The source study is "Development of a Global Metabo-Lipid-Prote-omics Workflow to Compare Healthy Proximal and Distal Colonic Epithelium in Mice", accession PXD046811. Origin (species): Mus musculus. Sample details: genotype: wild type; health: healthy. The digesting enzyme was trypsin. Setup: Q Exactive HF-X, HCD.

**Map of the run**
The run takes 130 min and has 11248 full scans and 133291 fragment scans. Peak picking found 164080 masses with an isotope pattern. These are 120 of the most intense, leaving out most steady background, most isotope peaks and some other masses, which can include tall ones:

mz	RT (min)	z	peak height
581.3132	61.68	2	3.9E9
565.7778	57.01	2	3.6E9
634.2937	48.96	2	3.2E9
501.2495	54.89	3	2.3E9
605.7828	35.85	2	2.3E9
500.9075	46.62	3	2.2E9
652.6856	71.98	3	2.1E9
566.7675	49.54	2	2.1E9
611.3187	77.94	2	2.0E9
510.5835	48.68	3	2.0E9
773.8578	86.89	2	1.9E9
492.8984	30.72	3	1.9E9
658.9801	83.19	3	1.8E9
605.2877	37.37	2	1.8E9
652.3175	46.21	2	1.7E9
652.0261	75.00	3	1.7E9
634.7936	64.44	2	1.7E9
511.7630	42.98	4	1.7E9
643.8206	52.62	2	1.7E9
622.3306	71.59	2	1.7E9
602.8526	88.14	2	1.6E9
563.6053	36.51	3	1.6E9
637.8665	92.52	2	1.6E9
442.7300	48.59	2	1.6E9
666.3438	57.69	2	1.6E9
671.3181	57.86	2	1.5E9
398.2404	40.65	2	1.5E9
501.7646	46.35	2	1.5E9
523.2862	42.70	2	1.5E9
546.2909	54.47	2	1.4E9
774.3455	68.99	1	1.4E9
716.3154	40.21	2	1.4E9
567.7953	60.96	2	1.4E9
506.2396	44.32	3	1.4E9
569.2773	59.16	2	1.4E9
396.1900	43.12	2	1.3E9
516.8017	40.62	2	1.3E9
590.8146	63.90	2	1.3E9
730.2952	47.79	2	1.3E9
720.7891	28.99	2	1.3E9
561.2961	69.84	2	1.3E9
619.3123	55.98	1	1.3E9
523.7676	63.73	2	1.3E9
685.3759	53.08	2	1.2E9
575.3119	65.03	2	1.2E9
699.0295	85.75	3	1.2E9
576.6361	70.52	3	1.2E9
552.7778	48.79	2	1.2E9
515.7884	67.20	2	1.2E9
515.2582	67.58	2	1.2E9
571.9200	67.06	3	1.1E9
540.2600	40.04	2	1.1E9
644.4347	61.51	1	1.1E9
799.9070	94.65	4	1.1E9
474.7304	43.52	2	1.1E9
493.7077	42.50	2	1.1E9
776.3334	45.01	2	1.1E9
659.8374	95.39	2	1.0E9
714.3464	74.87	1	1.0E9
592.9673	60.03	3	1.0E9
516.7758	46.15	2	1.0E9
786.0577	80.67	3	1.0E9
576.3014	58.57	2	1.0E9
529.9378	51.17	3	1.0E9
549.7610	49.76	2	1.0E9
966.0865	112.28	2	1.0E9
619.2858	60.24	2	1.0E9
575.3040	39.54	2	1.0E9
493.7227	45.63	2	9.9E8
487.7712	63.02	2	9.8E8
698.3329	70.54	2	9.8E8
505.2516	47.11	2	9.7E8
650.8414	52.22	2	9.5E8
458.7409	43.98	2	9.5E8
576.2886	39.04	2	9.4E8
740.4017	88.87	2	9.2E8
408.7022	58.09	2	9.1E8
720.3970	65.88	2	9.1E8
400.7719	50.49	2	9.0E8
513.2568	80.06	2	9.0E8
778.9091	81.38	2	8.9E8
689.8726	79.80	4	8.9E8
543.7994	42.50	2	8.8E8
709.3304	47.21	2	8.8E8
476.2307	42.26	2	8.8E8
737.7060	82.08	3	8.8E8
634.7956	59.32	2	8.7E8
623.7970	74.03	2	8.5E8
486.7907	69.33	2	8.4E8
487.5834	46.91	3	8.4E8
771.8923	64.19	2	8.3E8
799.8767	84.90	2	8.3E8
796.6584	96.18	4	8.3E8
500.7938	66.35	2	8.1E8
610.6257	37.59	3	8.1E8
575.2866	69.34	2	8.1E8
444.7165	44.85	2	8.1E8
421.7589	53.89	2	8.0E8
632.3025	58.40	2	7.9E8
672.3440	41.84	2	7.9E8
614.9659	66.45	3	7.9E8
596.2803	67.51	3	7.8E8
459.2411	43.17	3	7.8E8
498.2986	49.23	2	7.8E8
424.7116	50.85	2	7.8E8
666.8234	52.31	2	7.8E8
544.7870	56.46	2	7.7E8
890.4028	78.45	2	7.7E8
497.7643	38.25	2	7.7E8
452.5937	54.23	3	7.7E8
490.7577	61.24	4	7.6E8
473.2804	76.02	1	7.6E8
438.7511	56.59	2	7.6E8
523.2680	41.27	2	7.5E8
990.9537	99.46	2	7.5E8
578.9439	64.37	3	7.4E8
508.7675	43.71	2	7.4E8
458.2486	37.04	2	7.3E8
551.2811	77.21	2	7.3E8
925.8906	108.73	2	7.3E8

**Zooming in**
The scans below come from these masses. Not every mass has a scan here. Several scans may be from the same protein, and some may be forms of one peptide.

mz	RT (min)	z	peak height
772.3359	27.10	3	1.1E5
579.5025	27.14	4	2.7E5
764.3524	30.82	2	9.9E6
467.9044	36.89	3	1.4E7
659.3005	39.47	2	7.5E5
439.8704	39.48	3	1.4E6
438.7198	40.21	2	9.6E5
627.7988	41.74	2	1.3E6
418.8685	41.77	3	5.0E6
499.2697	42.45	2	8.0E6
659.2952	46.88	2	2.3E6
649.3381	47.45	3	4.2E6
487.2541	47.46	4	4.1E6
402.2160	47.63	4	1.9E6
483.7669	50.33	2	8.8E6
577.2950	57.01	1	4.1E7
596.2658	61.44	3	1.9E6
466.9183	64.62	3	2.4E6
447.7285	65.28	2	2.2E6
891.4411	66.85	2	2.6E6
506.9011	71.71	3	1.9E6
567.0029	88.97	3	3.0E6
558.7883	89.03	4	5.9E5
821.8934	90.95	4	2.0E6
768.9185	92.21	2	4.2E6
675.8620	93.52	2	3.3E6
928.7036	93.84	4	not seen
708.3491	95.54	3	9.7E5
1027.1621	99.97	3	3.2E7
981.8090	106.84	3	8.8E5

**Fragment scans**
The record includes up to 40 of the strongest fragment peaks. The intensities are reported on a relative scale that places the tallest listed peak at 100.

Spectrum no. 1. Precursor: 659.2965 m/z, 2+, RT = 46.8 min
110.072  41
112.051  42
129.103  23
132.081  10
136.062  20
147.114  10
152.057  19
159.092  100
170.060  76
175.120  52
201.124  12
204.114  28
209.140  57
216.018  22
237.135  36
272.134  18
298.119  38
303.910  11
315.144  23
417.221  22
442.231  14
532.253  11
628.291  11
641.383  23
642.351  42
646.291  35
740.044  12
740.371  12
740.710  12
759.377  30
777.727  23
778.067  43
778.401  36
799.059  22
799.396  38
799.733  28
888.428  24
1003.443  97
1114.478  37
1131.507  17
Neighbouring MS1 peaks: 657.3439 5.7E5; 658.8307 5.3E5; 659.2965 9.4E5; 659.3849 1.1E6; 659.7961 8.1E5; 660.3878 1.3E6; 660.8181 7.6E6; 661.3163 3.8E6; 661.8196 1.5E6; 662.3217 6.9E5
First choice: WQDELNDQNR (99%)
Assigned peaks:
175.12 → y1
417.22 → y3
532.25 → y4
646.29 → y5
759.38 → y6
888.43 → y7
1003.44 → y8
1131.51 → y9
315.14 → b2
272.13 → y2-NH3
628.29 → y5-H2O
1114.48 → y9-NH3
298.12 → b2-NH3
159.09 → W immonium

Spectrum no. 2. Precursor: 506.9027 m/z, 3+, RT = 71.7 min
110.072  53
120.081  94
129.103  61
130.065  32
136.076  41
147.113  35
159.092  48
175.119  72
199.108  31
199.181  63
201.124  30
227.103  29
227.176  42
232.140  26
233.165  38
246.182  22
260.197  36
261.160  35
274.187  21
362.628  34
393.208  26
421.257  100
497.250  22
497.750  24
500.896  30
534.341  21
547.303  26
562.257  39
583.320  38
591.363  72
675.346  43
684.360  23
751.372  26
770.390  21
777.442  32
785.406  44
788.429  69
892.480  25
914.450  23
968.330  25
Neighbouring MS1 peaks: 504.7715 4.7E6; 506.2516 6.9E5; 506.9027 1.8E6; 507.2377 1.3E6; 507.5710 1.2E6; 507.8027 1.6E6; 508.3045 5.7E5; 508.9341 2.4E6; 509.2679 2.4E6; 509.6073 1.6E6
First choice: QNC[Carbamidomethyl]SHDWGIFVR (99%)
Assigned peaks:
175.12 → y1
274.19 → y2
421.26 → y3
534.34 → y4
591.36 → y5
777.44 → y6
362.63 → b6-H2O++
968.33 → b8-NH3
500.90 → parent-H2O+++
110.07 → H immonium
120.08 → F immonium
159.09 → W immonium

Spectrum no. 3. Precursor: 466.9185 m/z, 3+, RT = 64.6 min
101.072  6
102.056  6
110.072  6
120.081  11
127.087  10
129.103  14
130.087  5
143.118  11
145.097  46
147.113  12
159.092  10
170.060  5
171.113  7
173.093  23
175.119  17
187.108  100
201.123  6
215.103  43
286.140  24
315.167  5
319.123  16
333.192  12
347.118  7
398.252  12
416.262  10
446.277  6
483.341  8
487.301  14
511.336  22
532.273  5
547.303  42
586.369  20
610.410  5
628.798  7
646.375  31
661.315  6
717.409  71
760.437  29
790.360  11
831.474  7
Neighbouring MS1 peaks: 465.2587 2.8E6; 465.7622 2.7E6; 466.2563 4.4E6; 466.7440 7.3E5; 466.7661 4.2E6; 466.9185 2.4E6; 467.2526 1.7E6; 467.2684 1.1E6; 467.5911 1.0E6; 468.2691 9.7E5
First choice: NGDLHPSATLFVK (60%)
Assigned peaks:
147.11 → y1
129.10 → y1-H2O
130.09 → y1-NH3
110.07 → H immonium
120.08 → F immonium
Probably co-isolated: RIQLVEEELDR (3+), giving y1 175.12, b3 398.25, b4 511.34, y4 532.27, y5 661.32, y6 790.36

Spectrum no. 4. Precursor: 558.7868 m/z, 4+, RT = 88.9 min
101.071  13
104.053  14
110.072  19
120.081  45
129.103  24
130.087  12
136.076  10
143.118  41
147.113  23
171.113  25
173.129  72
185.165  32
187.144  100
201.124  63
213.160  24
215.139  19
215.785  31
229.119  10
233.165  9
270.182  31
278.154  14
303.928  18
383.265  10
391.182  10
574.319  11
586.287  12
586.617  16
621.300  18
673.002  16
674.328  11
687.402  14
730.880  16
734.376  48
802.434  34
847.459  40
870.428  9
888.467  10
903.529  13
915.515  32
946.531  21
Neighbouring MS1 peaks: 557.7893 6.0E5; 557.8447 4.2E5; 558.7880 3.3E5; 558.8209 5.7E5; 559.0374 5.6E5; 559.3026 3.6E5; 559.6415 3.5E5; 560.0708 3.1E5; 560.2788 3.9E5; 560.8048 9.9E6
First choice: TLFLHNHQSHFTFPFVMK via the M+1 peak (60%)
Assigned peaks:
147.11 → y1
278.15 → y2
586.29 → y14+++
673.00 → y16+++
215.14 → b2
129.10 → y1-H2O
130.09 → y1-NH3
187.14 → a2
101.07 → Q immonium
104.05 → M immonium
110.07 → H immonium
120.08 → F immonium
586.62 → y14+++ 13C

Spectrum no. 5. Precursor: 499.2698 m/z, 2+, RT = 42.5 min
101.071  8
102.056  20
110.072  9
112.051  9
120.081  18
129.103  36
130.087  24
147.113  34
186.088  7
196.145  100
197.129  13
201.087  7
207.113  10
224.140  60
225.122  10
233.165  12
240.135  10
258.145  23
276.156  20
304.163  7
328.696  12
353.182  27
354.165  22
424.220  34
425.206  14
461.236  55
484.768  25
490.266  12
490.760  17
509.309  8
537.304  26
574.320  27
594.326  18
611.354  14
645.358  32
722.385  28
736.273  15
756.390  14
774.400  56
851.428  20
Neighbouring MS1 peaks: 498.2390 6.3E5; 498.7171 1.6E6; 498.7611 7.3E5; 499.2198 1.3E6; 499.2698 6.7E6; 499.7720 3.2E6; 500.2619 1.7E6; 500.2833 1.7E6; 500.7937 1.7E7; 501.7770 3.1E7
First choice: QIIEHTEK (90%)
Assigned peaks:
147.11 → y1
276.16 → y2
756.39 → y6
722.39 → b6
851.43 → b7
129.10 → y1-H2O
130.09 → y1-NH3
258.15 → y2-H2O
224.14 → b2-H2O
225.12 → b2-NH3
353.18 → b6-NH3++
101.07 → a1
490.27 → parent-H2O++
490.76 → parent-NH3++
102.06 → E immonium
110.07 → H immonium

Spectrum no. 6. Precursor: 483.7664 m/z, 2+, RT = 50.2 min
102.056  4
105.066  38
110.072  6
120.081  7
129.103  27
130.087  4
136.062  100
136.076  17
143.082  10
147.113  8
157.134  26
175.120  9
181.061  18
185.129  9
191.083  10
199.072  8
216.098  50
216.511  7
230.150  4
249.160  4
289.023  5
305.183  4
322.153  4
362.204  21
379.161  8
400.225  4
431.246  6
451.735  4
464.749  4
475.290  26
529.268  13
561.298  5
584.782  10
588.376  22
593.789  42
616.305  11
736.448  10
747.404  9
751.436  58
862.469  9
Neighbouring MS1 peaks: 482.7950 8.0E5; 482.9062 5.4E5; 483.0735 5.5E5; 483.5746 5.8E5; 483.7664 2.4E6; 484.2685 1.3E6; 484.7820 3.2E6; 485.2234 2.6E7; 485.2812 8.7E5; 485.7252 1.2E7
First choice: SQYLLGGTK (99%)
Assigned peaks:
147.11 → y1
305.18 → y3
362.20 → y4
475.29 → y5
588.38 → y6
751.44 → y7
216.10 → b2
379.16 → b3
129.10 → y1-H2O
130.09 → y1-NH3
230.15 → y2-H2O
862.47 → y8-NH3
431.25 → y8-H2O++
199.07 → b2-NH3
136.08 → Y immonium

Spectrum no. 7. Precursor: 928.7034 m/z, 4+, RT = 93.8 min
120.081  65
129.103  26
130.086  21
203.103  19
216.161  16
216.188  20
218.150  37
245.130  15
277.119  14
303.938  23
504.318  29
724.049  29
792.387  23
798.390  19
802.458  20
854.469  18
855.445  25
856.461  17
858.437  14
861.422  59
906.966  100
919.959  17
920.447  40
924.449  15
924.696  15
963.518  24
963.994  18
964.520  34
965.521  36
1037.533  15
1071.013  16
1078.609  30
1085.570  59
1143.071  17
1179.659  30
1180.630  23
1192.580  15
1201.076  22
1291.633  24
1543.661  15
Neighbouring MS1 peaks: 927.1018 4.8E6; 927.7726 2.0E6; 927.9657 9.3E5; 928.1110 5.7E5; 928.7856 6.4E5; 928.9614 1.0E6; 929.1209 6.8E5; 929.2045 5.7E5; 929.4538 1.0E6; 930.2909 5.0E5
First choice: ANC[Carbamidomethyl]PHIVQFGSTDDPFLPWKEQQEVADRLDAK (90%)
Assigned peaks:
218.15 → y2
858.44 → y14++
906.97 → y15++
963.52 → y16++
1085.57 → y18++
724.05 → y18+++
1143.07 → y19++
792.39 → b7
920.45 → b8
129.10 → y1-H2O
130.09 → y1-NH3
924.45 → parent-NH3++++
245.13 → internal PF
120.08 → F immonium
924.70 → parent-NH3++++ 13C

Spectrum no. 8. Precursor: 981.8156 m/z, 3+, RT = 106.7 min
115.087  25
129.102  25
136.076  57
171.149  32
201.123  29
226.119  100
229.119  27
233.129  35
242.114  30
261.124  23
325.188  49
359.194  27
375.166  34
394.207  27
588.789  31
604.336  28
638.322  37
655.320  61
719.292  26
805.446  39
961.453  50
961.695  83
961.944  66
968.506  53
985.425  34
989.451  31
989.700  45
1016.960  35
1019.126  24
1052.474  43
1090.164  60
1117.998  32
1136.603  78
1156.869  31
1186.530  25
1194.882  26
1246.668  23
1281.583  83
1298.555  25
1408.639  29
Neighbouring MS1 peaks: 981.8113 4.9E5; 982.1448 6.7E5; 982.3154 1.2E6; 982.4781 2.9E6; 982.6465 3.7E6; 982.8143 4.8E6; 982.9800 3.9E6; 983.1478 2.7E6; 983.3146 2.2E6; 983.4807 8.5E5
First choice: YAETHQVYALVLVSAYTSDLGDENER (60%)
Assigned peaks:
719.29 → y6
1298.56 → y11
588.79 → b10++
638.32 → b11++
136.08 → Y immonium

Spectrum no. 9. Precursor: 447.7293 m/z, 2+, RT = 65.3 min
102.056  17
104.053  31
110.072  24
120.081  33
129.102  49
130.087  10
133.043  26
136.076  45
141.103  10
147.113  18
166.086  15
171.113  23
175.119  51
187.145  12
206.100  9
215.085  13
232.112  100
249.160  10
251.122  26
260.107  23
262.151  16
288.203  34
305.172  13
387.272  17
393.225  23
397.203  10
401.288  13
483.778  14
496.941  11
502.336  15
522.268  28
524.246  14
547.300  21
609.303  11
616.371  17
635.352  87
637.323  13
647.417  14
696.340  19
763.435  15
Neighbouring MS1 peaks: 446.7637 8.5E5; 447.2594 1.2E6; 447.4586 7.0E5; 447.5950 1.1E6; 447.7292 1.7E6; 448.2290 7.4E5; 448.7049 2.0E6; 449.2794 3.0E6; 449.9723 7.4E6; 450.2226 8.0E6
First choice: C[Carbamidomethyl]VLEAFR (98%)
Assigned peaks:
175.12 → y1
393.23 → y3
522.27 → y4
635.35 → y5
260.11 → b2
133.04 → a1
232.11 → a2
102.06 → E immonium
120.08 → F immonium

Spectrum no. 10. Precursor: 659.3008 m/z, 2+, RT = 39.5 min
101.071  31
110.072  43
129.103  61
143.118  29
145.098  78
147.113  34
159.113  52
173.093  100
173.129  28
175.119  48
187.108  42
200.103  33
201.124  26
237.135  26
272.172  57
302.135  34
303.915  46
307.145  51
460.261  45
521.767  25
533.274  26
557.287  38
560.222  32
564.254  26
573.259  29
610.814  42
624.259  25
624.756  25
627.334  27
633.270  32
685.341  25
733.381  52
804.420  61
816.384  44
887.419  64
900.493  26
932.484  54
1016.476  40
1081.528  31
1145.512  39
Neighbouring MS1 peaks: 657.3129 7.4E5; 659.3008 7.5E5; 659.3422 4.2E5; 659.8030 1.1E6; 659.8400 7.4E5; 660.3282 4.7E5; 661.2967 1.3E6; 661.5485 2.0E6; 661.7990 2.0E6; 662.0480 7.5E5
First choice: TAEEAMQHIC[Carbamidomethyl]K (99%)
Assigned peaks:
147.11 → y1
307.15 → y2
557.29 → y4
685.34 → y5
816.38 → y6
887.42 → y7
1016.48 → y8
1145.51 → y9
573.26 → y9++
173.09 → b2
302.14 → b3
129.10 → y1-H2O
564.25 → y9-H2O++
145.10 → a2
101.07 → Q immonium
110.07 → H immonium

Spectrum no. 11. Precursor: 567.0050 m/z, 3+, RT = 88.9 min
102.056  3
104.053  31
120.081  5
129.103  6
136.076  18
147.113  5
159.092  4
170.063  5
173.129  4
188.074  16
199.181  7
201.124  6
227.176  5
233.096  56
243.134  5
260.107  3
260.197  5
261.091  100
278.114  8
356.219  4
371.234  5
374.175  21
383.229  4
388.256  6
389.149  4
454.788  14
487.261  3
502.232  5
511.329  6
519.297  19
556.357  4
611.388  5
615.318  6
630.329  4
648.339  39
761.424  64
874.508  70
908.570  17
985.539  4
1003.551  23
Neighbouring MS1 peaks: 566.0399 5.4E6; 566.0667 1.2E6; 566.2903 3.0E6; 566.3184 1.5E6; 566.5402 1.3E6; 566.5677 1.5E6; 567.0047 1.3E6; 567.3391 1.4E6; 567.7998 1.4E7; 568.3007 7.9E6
First choice: YNSLSILPAALGKPVR (90%)
Assigned peaks:
556.36 → y5
908.57 → y9
454.79 → y9++
511.33 → y10++
611.39 → y12++
278.11 → b2
261.09 → b2-NH3
136.08 → Y immonium
Probably co-isolated: MEILEMQLK (2+), giving y1 147.11, y2 260.20, b3 374.18, y3 388.26, b4 487.26, y4 519.30, y5 648.34, y6 761.42, y7 874.51, y8 1003.55

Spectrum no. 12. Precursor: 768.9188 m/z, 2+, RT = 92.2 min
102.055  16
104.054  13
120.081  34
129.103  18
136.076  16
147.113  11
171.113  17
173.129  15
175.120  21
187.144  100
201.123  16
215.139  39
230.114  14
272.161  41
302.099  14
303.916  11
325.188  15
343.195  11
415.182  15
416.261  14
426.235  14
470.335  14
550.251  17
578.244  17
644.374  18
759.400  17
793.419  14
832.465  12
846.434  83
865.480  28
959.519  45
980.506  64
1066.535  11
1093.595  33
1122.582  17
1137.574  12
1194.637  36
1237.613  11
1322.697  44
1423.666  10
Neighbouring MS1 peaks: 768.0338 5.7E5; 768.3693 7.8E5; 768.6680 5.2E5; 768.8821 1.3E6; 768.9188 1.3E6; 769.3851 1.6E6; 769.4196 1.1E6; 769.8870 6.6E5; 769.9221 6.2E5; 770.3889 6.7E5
First choice: TLGATIDSYDVIIR (99%)
Assigned peaks:
175.12 → y1
865.48 → y7
980.51 → y8
1093.60 → y9
1194.64 → y10
1322.70 → y12
215.14 → b2
272.16 → b3
343.20 → b4
325.19 → b4-H2O
426.24 → b5-H2O
187.14 → a2
171.11 → internal LG
230.11 → internal GAT
136.08 → Y immonium

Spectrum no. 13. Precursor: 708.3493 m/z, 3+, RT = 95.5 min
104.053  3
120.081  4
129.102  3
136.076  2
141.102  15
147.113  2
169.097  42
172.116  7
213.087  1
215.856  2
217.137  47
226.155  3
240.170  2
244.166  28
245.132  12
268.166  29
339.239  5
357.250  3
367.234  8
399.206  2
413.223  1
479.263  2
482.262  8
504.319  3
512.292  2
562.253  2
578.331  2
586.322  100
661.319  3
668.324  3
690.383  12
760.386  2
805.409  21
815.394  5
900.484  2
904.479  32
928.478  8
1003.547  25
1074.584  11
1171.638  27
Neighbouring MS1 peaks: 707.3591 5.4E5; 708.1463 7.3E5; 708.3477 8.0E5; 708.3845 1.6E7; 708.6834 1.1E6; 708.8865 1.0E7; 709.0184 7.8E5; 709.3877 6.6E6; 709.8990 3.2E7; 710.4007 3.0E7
First choice: GDADIDKNDYPDLLVGAFGK (60%)
Assigned peaks:
147.11 → y1
479.26 → y5
578.33 → y6
129.10 → y1-H2O
760.39 → y14-NH3++
120.08 → F immonium
136.08 → Y immonium
Probably co-isolated: MIPAVVDGEFLPK (2+), giving y2 244.17, b2 245.13, y3 357.25, b4 413.22, y4 504.32, b5 512.29, y6 690.38, y7 805.41, y8 904.48, y9 1003.55, y10 1074.58, y11 1171.64

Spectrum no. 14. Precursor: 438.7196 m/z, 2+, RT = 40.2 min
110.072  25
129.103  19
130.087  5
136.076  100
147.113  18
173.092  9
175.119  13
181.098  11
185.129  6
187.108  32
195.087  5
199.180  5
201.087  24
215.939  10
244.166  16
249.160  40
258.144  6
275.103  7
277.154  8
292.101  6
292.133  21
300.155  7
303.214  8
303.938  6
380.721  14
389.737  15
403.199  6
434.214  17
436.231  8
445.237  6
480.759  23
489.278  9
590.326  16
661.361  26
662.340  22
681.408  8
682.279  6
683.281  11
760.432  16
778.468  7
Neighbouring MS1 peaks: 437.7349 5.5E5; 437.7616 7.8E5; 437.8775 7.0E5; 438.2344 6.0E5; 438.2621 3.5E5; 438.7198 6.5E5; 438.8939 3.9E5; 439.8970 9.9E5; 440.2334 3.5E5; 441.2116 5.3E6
First choice: DVSEELGK (90%)
Assigned peaks:
147.11 → y1
662.34 → y6
129.10 → y1-H2O
130.09 → y1-NH3
187.11 → a2

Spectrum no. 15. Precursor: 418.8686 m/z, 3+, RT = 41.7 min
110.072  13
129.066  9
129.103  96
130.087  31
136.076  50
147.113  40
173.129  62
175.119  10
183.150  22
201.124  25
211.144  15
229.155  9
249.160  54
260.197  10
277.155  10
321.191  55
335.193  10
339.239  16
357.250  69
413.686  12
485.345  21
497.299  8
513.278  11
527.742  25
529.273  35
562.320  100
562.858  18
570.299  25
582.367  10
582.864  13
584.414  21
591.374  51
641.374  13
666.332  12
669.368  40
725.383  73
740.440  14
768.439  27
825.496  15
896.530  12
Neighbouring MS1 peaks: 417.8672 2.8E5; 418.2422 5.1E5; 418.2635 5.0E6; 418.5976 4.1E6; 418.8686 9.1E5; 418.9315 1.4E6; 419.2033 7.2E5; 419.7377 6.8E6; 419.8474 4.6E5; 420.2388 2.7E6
First choice: SLDIC[Carbamidomethyl]HPQER (99%)
Assigned peaks:
175.12 → y1
529.27 → y4
666.33 → y5
413.69 → y6++
527.74 → y8++
201.12 → b2
173.13 → a2
110.07 → H immonium
Probably co-isolated: AGIRDGVVKPLK (3+), giving b2 129.07, y1 147.11, y2 260.20, y3 357.25, y4 485.35, b5 513.28, b6 570.30, y5 584.41, b7 669.37, b8 768.44, b9 896.53

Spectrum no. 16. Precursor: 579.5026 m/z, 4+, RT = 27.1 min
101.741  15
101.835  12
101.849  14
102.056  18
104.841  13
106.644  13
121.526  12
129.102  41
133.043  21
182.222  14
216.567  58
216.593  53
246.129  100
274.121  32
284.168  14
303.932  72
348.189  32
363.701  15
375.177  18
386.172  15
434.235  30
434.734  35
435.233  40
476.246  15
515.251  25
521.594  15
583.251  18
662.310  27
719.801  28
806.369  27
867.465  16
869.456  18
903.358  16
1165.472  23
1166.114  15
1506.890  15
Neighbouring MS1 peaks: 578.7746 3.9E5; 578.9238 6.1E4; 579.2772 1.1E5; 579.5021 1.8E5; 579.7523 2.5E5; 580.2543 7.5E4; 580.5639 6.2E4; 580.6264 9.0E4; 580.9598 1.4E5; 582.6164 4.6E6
First choice: C[Carbamidomethyl]LPGHKEEEDGEGAGSGEQGSGK (90%)
Assigned peaks:
348.19 → y4
476.25 → y5
662.31 → y7
375.18 → y8++
806.37 → y9
274.12 → b2
719.80 → b13++
129.10 → y1-H2O
133.04 → a1
246.13 → a2
102.06 → E immonium

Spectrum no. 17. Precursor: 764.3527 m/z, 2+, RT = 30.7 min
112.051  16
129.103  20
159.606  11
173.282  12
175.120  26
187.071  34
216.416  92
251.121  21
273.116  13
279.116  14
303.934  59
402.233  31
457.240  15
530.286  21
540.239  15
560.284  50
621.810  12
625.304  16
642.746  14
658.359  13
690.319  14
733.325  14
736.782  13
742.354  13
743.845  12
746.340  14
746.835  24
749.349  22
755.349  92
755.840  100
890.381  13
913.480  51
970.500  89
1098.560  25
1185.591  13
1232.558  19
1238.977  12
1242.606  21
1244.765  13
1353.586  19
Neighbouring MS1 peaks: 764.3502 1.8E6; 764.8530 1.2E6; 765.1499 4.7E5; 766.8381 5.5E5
First choice: no peptide assigned

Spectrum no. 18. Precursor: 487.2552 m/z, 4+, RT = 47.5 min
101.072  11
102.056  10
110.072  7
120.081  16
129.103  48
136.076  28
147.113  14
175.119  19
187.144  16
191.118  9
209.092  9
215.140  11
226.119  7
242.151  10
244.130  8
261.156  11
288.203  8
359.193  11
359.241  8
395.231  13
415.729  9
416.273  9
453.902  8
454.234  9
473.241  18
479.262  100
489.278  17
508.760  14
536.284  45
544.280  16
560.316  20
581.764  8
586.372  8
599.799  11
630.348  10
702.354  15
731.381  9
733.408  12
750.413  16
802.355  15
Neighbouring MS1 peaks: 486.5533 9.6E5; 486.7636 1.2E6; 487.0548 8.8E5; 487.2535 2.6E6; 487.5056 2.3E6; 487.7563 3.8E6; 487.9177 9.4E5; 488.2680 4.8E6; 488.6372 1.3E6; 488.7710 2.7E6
First choice: SKVSDLTQAANKNNDALR via the M+1 peak (85%)
Assigned peaks:
175.12 → y1
288.20 → y2
359.24 → y3
702.35 → y6
415.73 → y7++
544.28 → y15+++
630.35 → b6
101.07 → Q immonium

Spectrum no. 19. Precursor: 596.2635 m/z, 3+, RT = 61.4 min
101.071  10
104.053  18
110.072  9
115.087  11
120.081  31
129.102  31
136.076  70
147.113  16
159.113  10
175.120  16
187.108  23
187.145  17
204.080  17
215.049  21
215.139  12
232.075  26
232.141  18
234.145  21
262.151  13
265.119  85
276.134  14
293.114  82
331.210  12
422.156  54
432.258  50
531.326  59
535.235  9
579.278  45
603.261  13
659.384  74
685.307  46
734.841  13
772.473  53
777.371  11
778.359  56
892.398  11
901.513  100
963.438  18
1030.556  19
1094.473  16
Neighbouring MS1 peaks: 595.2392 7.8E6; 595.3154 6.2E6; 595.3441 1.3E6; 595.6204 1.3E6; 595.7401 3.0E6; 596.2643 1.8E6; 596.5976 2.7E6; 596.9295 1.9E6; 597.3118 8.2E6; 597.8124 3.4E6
First choice: AC[Carbamidomethyl]SVFQMADKEEESR (99%)
Assigned peaks:
175.12 → y1
262.15 → y2
777.37 → y6
892.40 → y7
963.44 → y8
1094.47 → y9
685.31 → y11++
734.84 → y12++
778.36 → y13++
232.08 → b2
603.26 → y10-NH3++
204.08 → a2
101.07 → Q immonium
104.05 → M immonium
120.08 → F immonium

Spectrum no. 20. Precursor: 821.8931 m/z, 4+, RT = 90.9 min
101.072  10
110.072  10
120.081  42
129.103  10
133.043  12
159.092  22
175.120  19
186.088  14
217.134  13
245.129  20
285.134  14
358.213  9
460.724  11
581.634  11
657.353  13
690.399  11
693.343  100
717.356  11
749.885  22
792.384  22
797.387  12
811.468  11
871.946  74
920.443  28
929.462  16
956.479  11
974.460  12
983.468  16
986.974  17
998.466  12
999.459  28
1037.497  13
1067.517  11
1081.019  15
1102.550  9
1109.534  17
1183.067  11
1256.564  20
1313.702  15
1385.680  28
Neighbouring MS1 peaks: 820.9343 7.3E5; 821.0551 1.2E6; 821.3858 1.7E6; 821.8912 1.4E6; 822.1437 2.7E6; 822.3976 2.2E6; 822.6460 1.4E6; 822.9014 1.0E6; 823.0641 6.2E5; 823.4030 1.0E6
Against scan 7, this peptide measures about 427.24 Da lighter. The peaks in common include scan 7's b7 and b8. Moved by the same mass, divided by the ion's charge: that scan's y15++ to 693.34 (y11++ here), y16++ to 749.89 (y12++ here), y18++ to 871.95 (y14++ here), y18+++ to 581.63 (y14+++ here), y19++ to 929.46 (y15++ here).
First choice: ANC[Carbamidomethyl]PHIVQFGSTDDPFLPWKEQQEVADR (99%)
Assigned peaks:
175.12 → y1
717.36 → y6
974.46 → y8
1102.55 → y9
1385.68 → y11
693.34 → y11++
749.89 → y12++
871.95 → y14++
581.63 → y14+++
929.46 → y15++
986.97 → y16++
1037.50 → y17++
1081.02 → y18++
1109.53 → y19++
1183.07 → y20++
186.09 → b2
792.38 → b7
920.44 → b8
460.72 → b8++
1067.52 → b9
217.13 → internal PF-CO
245.13 → internal PF
358.21 → internal PFL
101.07 → Q immonium
110.07 → H immonium
120.08 → F immonium
133.04 → C(cam) immonium
159.09 → W immonium

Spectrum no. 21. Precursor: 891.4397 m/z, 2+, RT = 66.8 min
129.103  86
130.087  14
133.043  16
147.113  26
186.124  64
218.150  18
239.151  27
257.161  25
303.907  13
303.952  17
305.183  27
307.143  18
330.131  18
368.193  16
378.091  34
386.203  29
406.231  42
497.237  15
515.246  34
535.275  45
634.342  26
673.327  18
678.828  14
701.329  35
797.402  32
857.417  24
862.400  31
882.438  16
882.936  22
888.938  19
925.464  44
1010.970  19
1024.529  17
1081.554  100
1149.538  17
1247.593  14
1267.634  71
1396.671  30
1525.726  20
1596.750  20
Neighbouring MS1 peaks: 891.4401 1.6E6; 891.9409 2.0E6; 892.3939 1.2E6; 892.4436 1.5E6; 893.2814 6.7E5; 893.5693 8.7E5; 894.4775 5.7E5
First choice: GKAEEWGVQYVETSAK (99%)
Assigned peaks:
147.11 → y1
218.15 → y2
305.18 → y3
406.23 → y4
535.28 → y5
634.34 → y6
797.40 → y7
925.46 → y8
1024.53 → y9
1081.55 → y10
1267.63 → y11
1396.67 → y12
1525.73 → y13
1596.75 → y14
186.12 → b2
257.16 → b3
386.20 → b4
515.25 → b5
701.33 → b6
857.42 → b8
1247.59 → b11
129.10 → y1-H2O
130.09 → y1-NH3
239.15 → b3-H2O
368.19 → b4-H2O
497.24 → b5-H2O
673.33 → a6
882.44 → parent-H2O++
882.94 → parent-NH3++
330.13 → internal AEE

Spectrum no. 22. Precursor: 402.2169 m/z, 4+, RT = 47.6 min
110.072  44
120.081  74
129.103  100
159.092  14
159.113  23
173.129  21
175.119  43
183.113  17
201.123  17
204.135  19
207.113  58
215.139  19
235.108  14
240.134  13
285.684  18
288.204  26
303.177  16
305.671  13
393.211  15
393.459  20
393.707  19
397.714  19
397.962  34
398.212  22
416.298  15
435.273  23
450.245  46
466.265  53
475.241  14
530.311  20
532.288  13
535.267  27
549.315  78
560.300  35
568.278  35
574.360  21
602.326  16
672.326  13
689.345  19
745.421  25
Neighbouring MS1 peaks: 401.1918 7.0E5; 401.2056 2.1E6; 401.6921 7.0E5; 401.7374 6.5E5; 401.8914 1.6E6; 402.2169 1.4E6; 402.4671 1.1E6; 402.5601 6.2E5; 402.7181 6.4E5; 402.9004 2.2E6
First choice: QKLQHWIHSC[Carbamidomethyl]LR (90%)
Assigned peaks:
175.12 → y1
288.20 → y2
535.27 → y4
672.33 → y5
393.21 → y6++
240.13 → b2-NH3
397.71 → parent-H2O++++
397.96 → parent-NH3++++
110.07 → H immonium
159.09 → W immonium
398.21 → parent-NH3++++ 13C

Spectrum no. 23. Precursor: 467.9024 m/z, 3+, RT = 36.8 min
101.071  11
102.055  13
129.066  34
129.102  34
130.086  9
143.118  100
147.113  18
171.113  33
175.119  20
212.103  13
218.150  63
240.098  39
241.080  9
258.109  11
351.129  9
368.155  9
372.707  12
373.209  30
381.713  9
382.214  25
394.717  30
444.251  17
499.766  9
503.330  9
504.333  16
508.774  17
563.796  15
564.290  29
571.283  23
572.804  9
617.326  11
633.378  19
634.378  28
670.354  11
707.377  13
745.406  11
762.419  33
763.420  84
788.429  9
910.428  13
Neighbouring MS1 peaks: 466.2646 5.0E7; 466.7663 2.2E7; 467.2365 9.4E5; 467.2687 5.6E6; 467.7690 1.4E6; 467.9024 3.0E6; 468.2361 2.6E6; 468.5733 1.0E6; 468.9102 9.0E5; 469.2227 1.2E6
First choice: EQQEVADRLDAK (99%)
Assigned peaks:
147.11 → y1
218.15 → y2
788.43 → y7
394.72 → y7++
444.25 → y8++
508.77 → y9++
572.80 → y10++
258.11 → b2
129.10 → y1-H2O
130.09 → y1-NH3
499.77 → y9-H2O++
563.80 → y10-H2O++
564.29 → y10-NH3++
240.10 → b2-H2O
241.08 → b2-NH3
368.16 → b3-H2O
102.06 → a1
101.07 → Q immonium

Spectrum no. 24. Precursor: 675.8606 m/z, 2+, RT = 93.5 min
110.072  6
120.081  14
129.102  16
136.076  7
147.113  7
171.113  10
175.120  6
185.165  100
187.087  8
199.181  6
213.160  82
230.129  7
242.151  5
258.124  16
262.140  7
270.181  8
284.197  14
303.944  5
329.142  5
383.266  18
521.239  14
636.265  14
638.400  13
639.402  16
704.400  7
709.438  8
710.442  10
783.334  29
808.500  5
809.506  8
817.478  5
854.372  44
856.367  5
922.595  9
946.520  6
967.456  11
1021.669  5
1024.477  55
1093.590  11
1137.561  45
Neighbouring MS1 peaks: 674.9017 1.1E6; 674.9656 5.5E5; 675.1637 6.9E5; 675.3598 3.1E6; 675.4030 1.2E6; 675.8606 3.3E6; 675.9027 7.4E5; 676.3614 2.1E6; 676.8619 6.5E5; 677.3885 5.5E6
First choice: AWFELIQGSATK (90%)
Assigned peaks:
147.11 → y1
704.40 → y7
817.48 → y8
946.52 → y9
1093.59 → y10
258.12 → b2
129.10 → y1-H2O
230.13 → a2
120.08 → F immonium
Probably co-isolated: VIIGLAFDC[Carbamidomethyl]VDK (2+), giving b2 213.16, y2 262.14, b4 383.27, y4 521.24, y5 636.27, y6 783.33, y7 854.37, y8 967.46, y9 1024.48, y10 1137.56

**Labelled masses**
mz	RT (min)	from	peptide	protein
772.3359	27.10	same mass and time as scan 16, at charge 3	C[Carbamidomethyl]LPGHKEEEDGEGAGSGEQGSGK	Esrra
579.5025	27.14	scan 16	C[Carbamidomethyl]LPGHKEEEDGEGAGSGEQGSGK	Esrra
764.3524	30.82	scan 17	unknown	-
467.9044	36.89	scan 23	EQQEVADRLDAK	Rbbp9
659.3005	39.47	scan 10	TAEEAMQHIC[Carbamidomethyl]K	Rigi
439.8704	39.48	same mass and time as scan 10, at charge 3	TAEEAMQHIC[Carbamidomethyl]K	Rigi
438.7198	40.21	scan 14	DVSEELGK	Rigi
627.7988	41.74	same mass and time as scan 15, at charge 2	SLDIC[Carbamidomethyl]HPQER	Acot9 (or a close relative)
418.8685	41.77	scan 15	SLDIC[Carbamidomethyl]HPQER	Acot9 (or a close relative)
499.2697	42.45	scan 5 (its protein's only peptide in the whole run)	QIIEHTEK	Dgkd (rests on one peptide)
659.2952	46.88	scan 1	WQDELNDQNR	Engase
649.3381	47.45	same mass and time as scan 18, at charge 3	SKVSDLTQAANKNNDALR via the M+1 peak	Des
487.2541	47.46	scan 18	SKVSDLTQAANKNNDALR via the M+1 peak	Des
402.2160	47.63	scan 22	QKLQHWIHSC[Carbamidomethyl]LR	Plcd1
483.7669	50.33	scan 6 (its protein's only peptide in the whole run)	SQYLLGGTK	Ppp1r12a (rests on one peptide)
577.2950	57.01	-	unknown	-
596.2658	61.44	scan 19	AC[Carbamidomethyl]SVFQMADKEEESR	Rigi
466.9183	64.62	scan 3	NGDLHPSATLFVK (uncertain)	Plcd1, if the peptide is right
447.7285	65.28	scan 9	C[Carbamidomethyl]VLEAFR	Rigi
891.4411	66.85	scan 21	GKAEEWGVQYVETSAK	Ralb
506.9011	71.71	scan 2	QNC[Carbamidomethyl]SHDWGIFVR	Rigi
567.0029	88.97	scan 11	YNSLSILPAALGKPVR	Prxl2b
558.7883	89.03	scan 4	TLFLHNHQSHFTFPFVMK via the M+1 peak (uncertain)	Itga8, if the peptide is right
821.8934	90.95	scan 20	ANC[Carbamidomethyl]PHIVQFGSTDDPFLPWKEQQEVADR	Rbbp9
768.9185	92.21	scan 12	TLGATIDSYDVIIR	St3gal6
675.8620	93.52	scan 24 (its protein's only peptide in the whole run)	AWFELIQGSATK	Mmrn2 (rests on one peptide)
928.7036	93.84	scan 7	ANC[Carbamidomethyl]PHIVQFGSTDDPFLPWKEQQEVADRLDAK	Rbbp9
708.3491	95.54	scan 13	GDADIDKNDYPDLLVGAFGK (uncertain)	Itga8, if the peptide is right
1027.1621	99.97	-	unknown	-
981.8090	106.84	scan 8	YAETHQVYALVLVSAYTSDLGDENER (uncertain)	Rbbp9, if the peptide is right

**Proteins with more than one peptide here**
- Scans 2, 9, 10, 14 and 19: 5 peptides of Antiviral innate immune response receptor RIG-I (Rigi, Q6Q899). These scans cover residues 420-430, 489-496, 520-534, 681-687 and 868-879 of its 926 residues.
- Scans 7, 20 and 23: 3 peptides of Serine hydrolase RBBP9 (Rbbp9, O88851). These scans cover residues 125-156 of its 186 residues. Scan 8 may belong here too.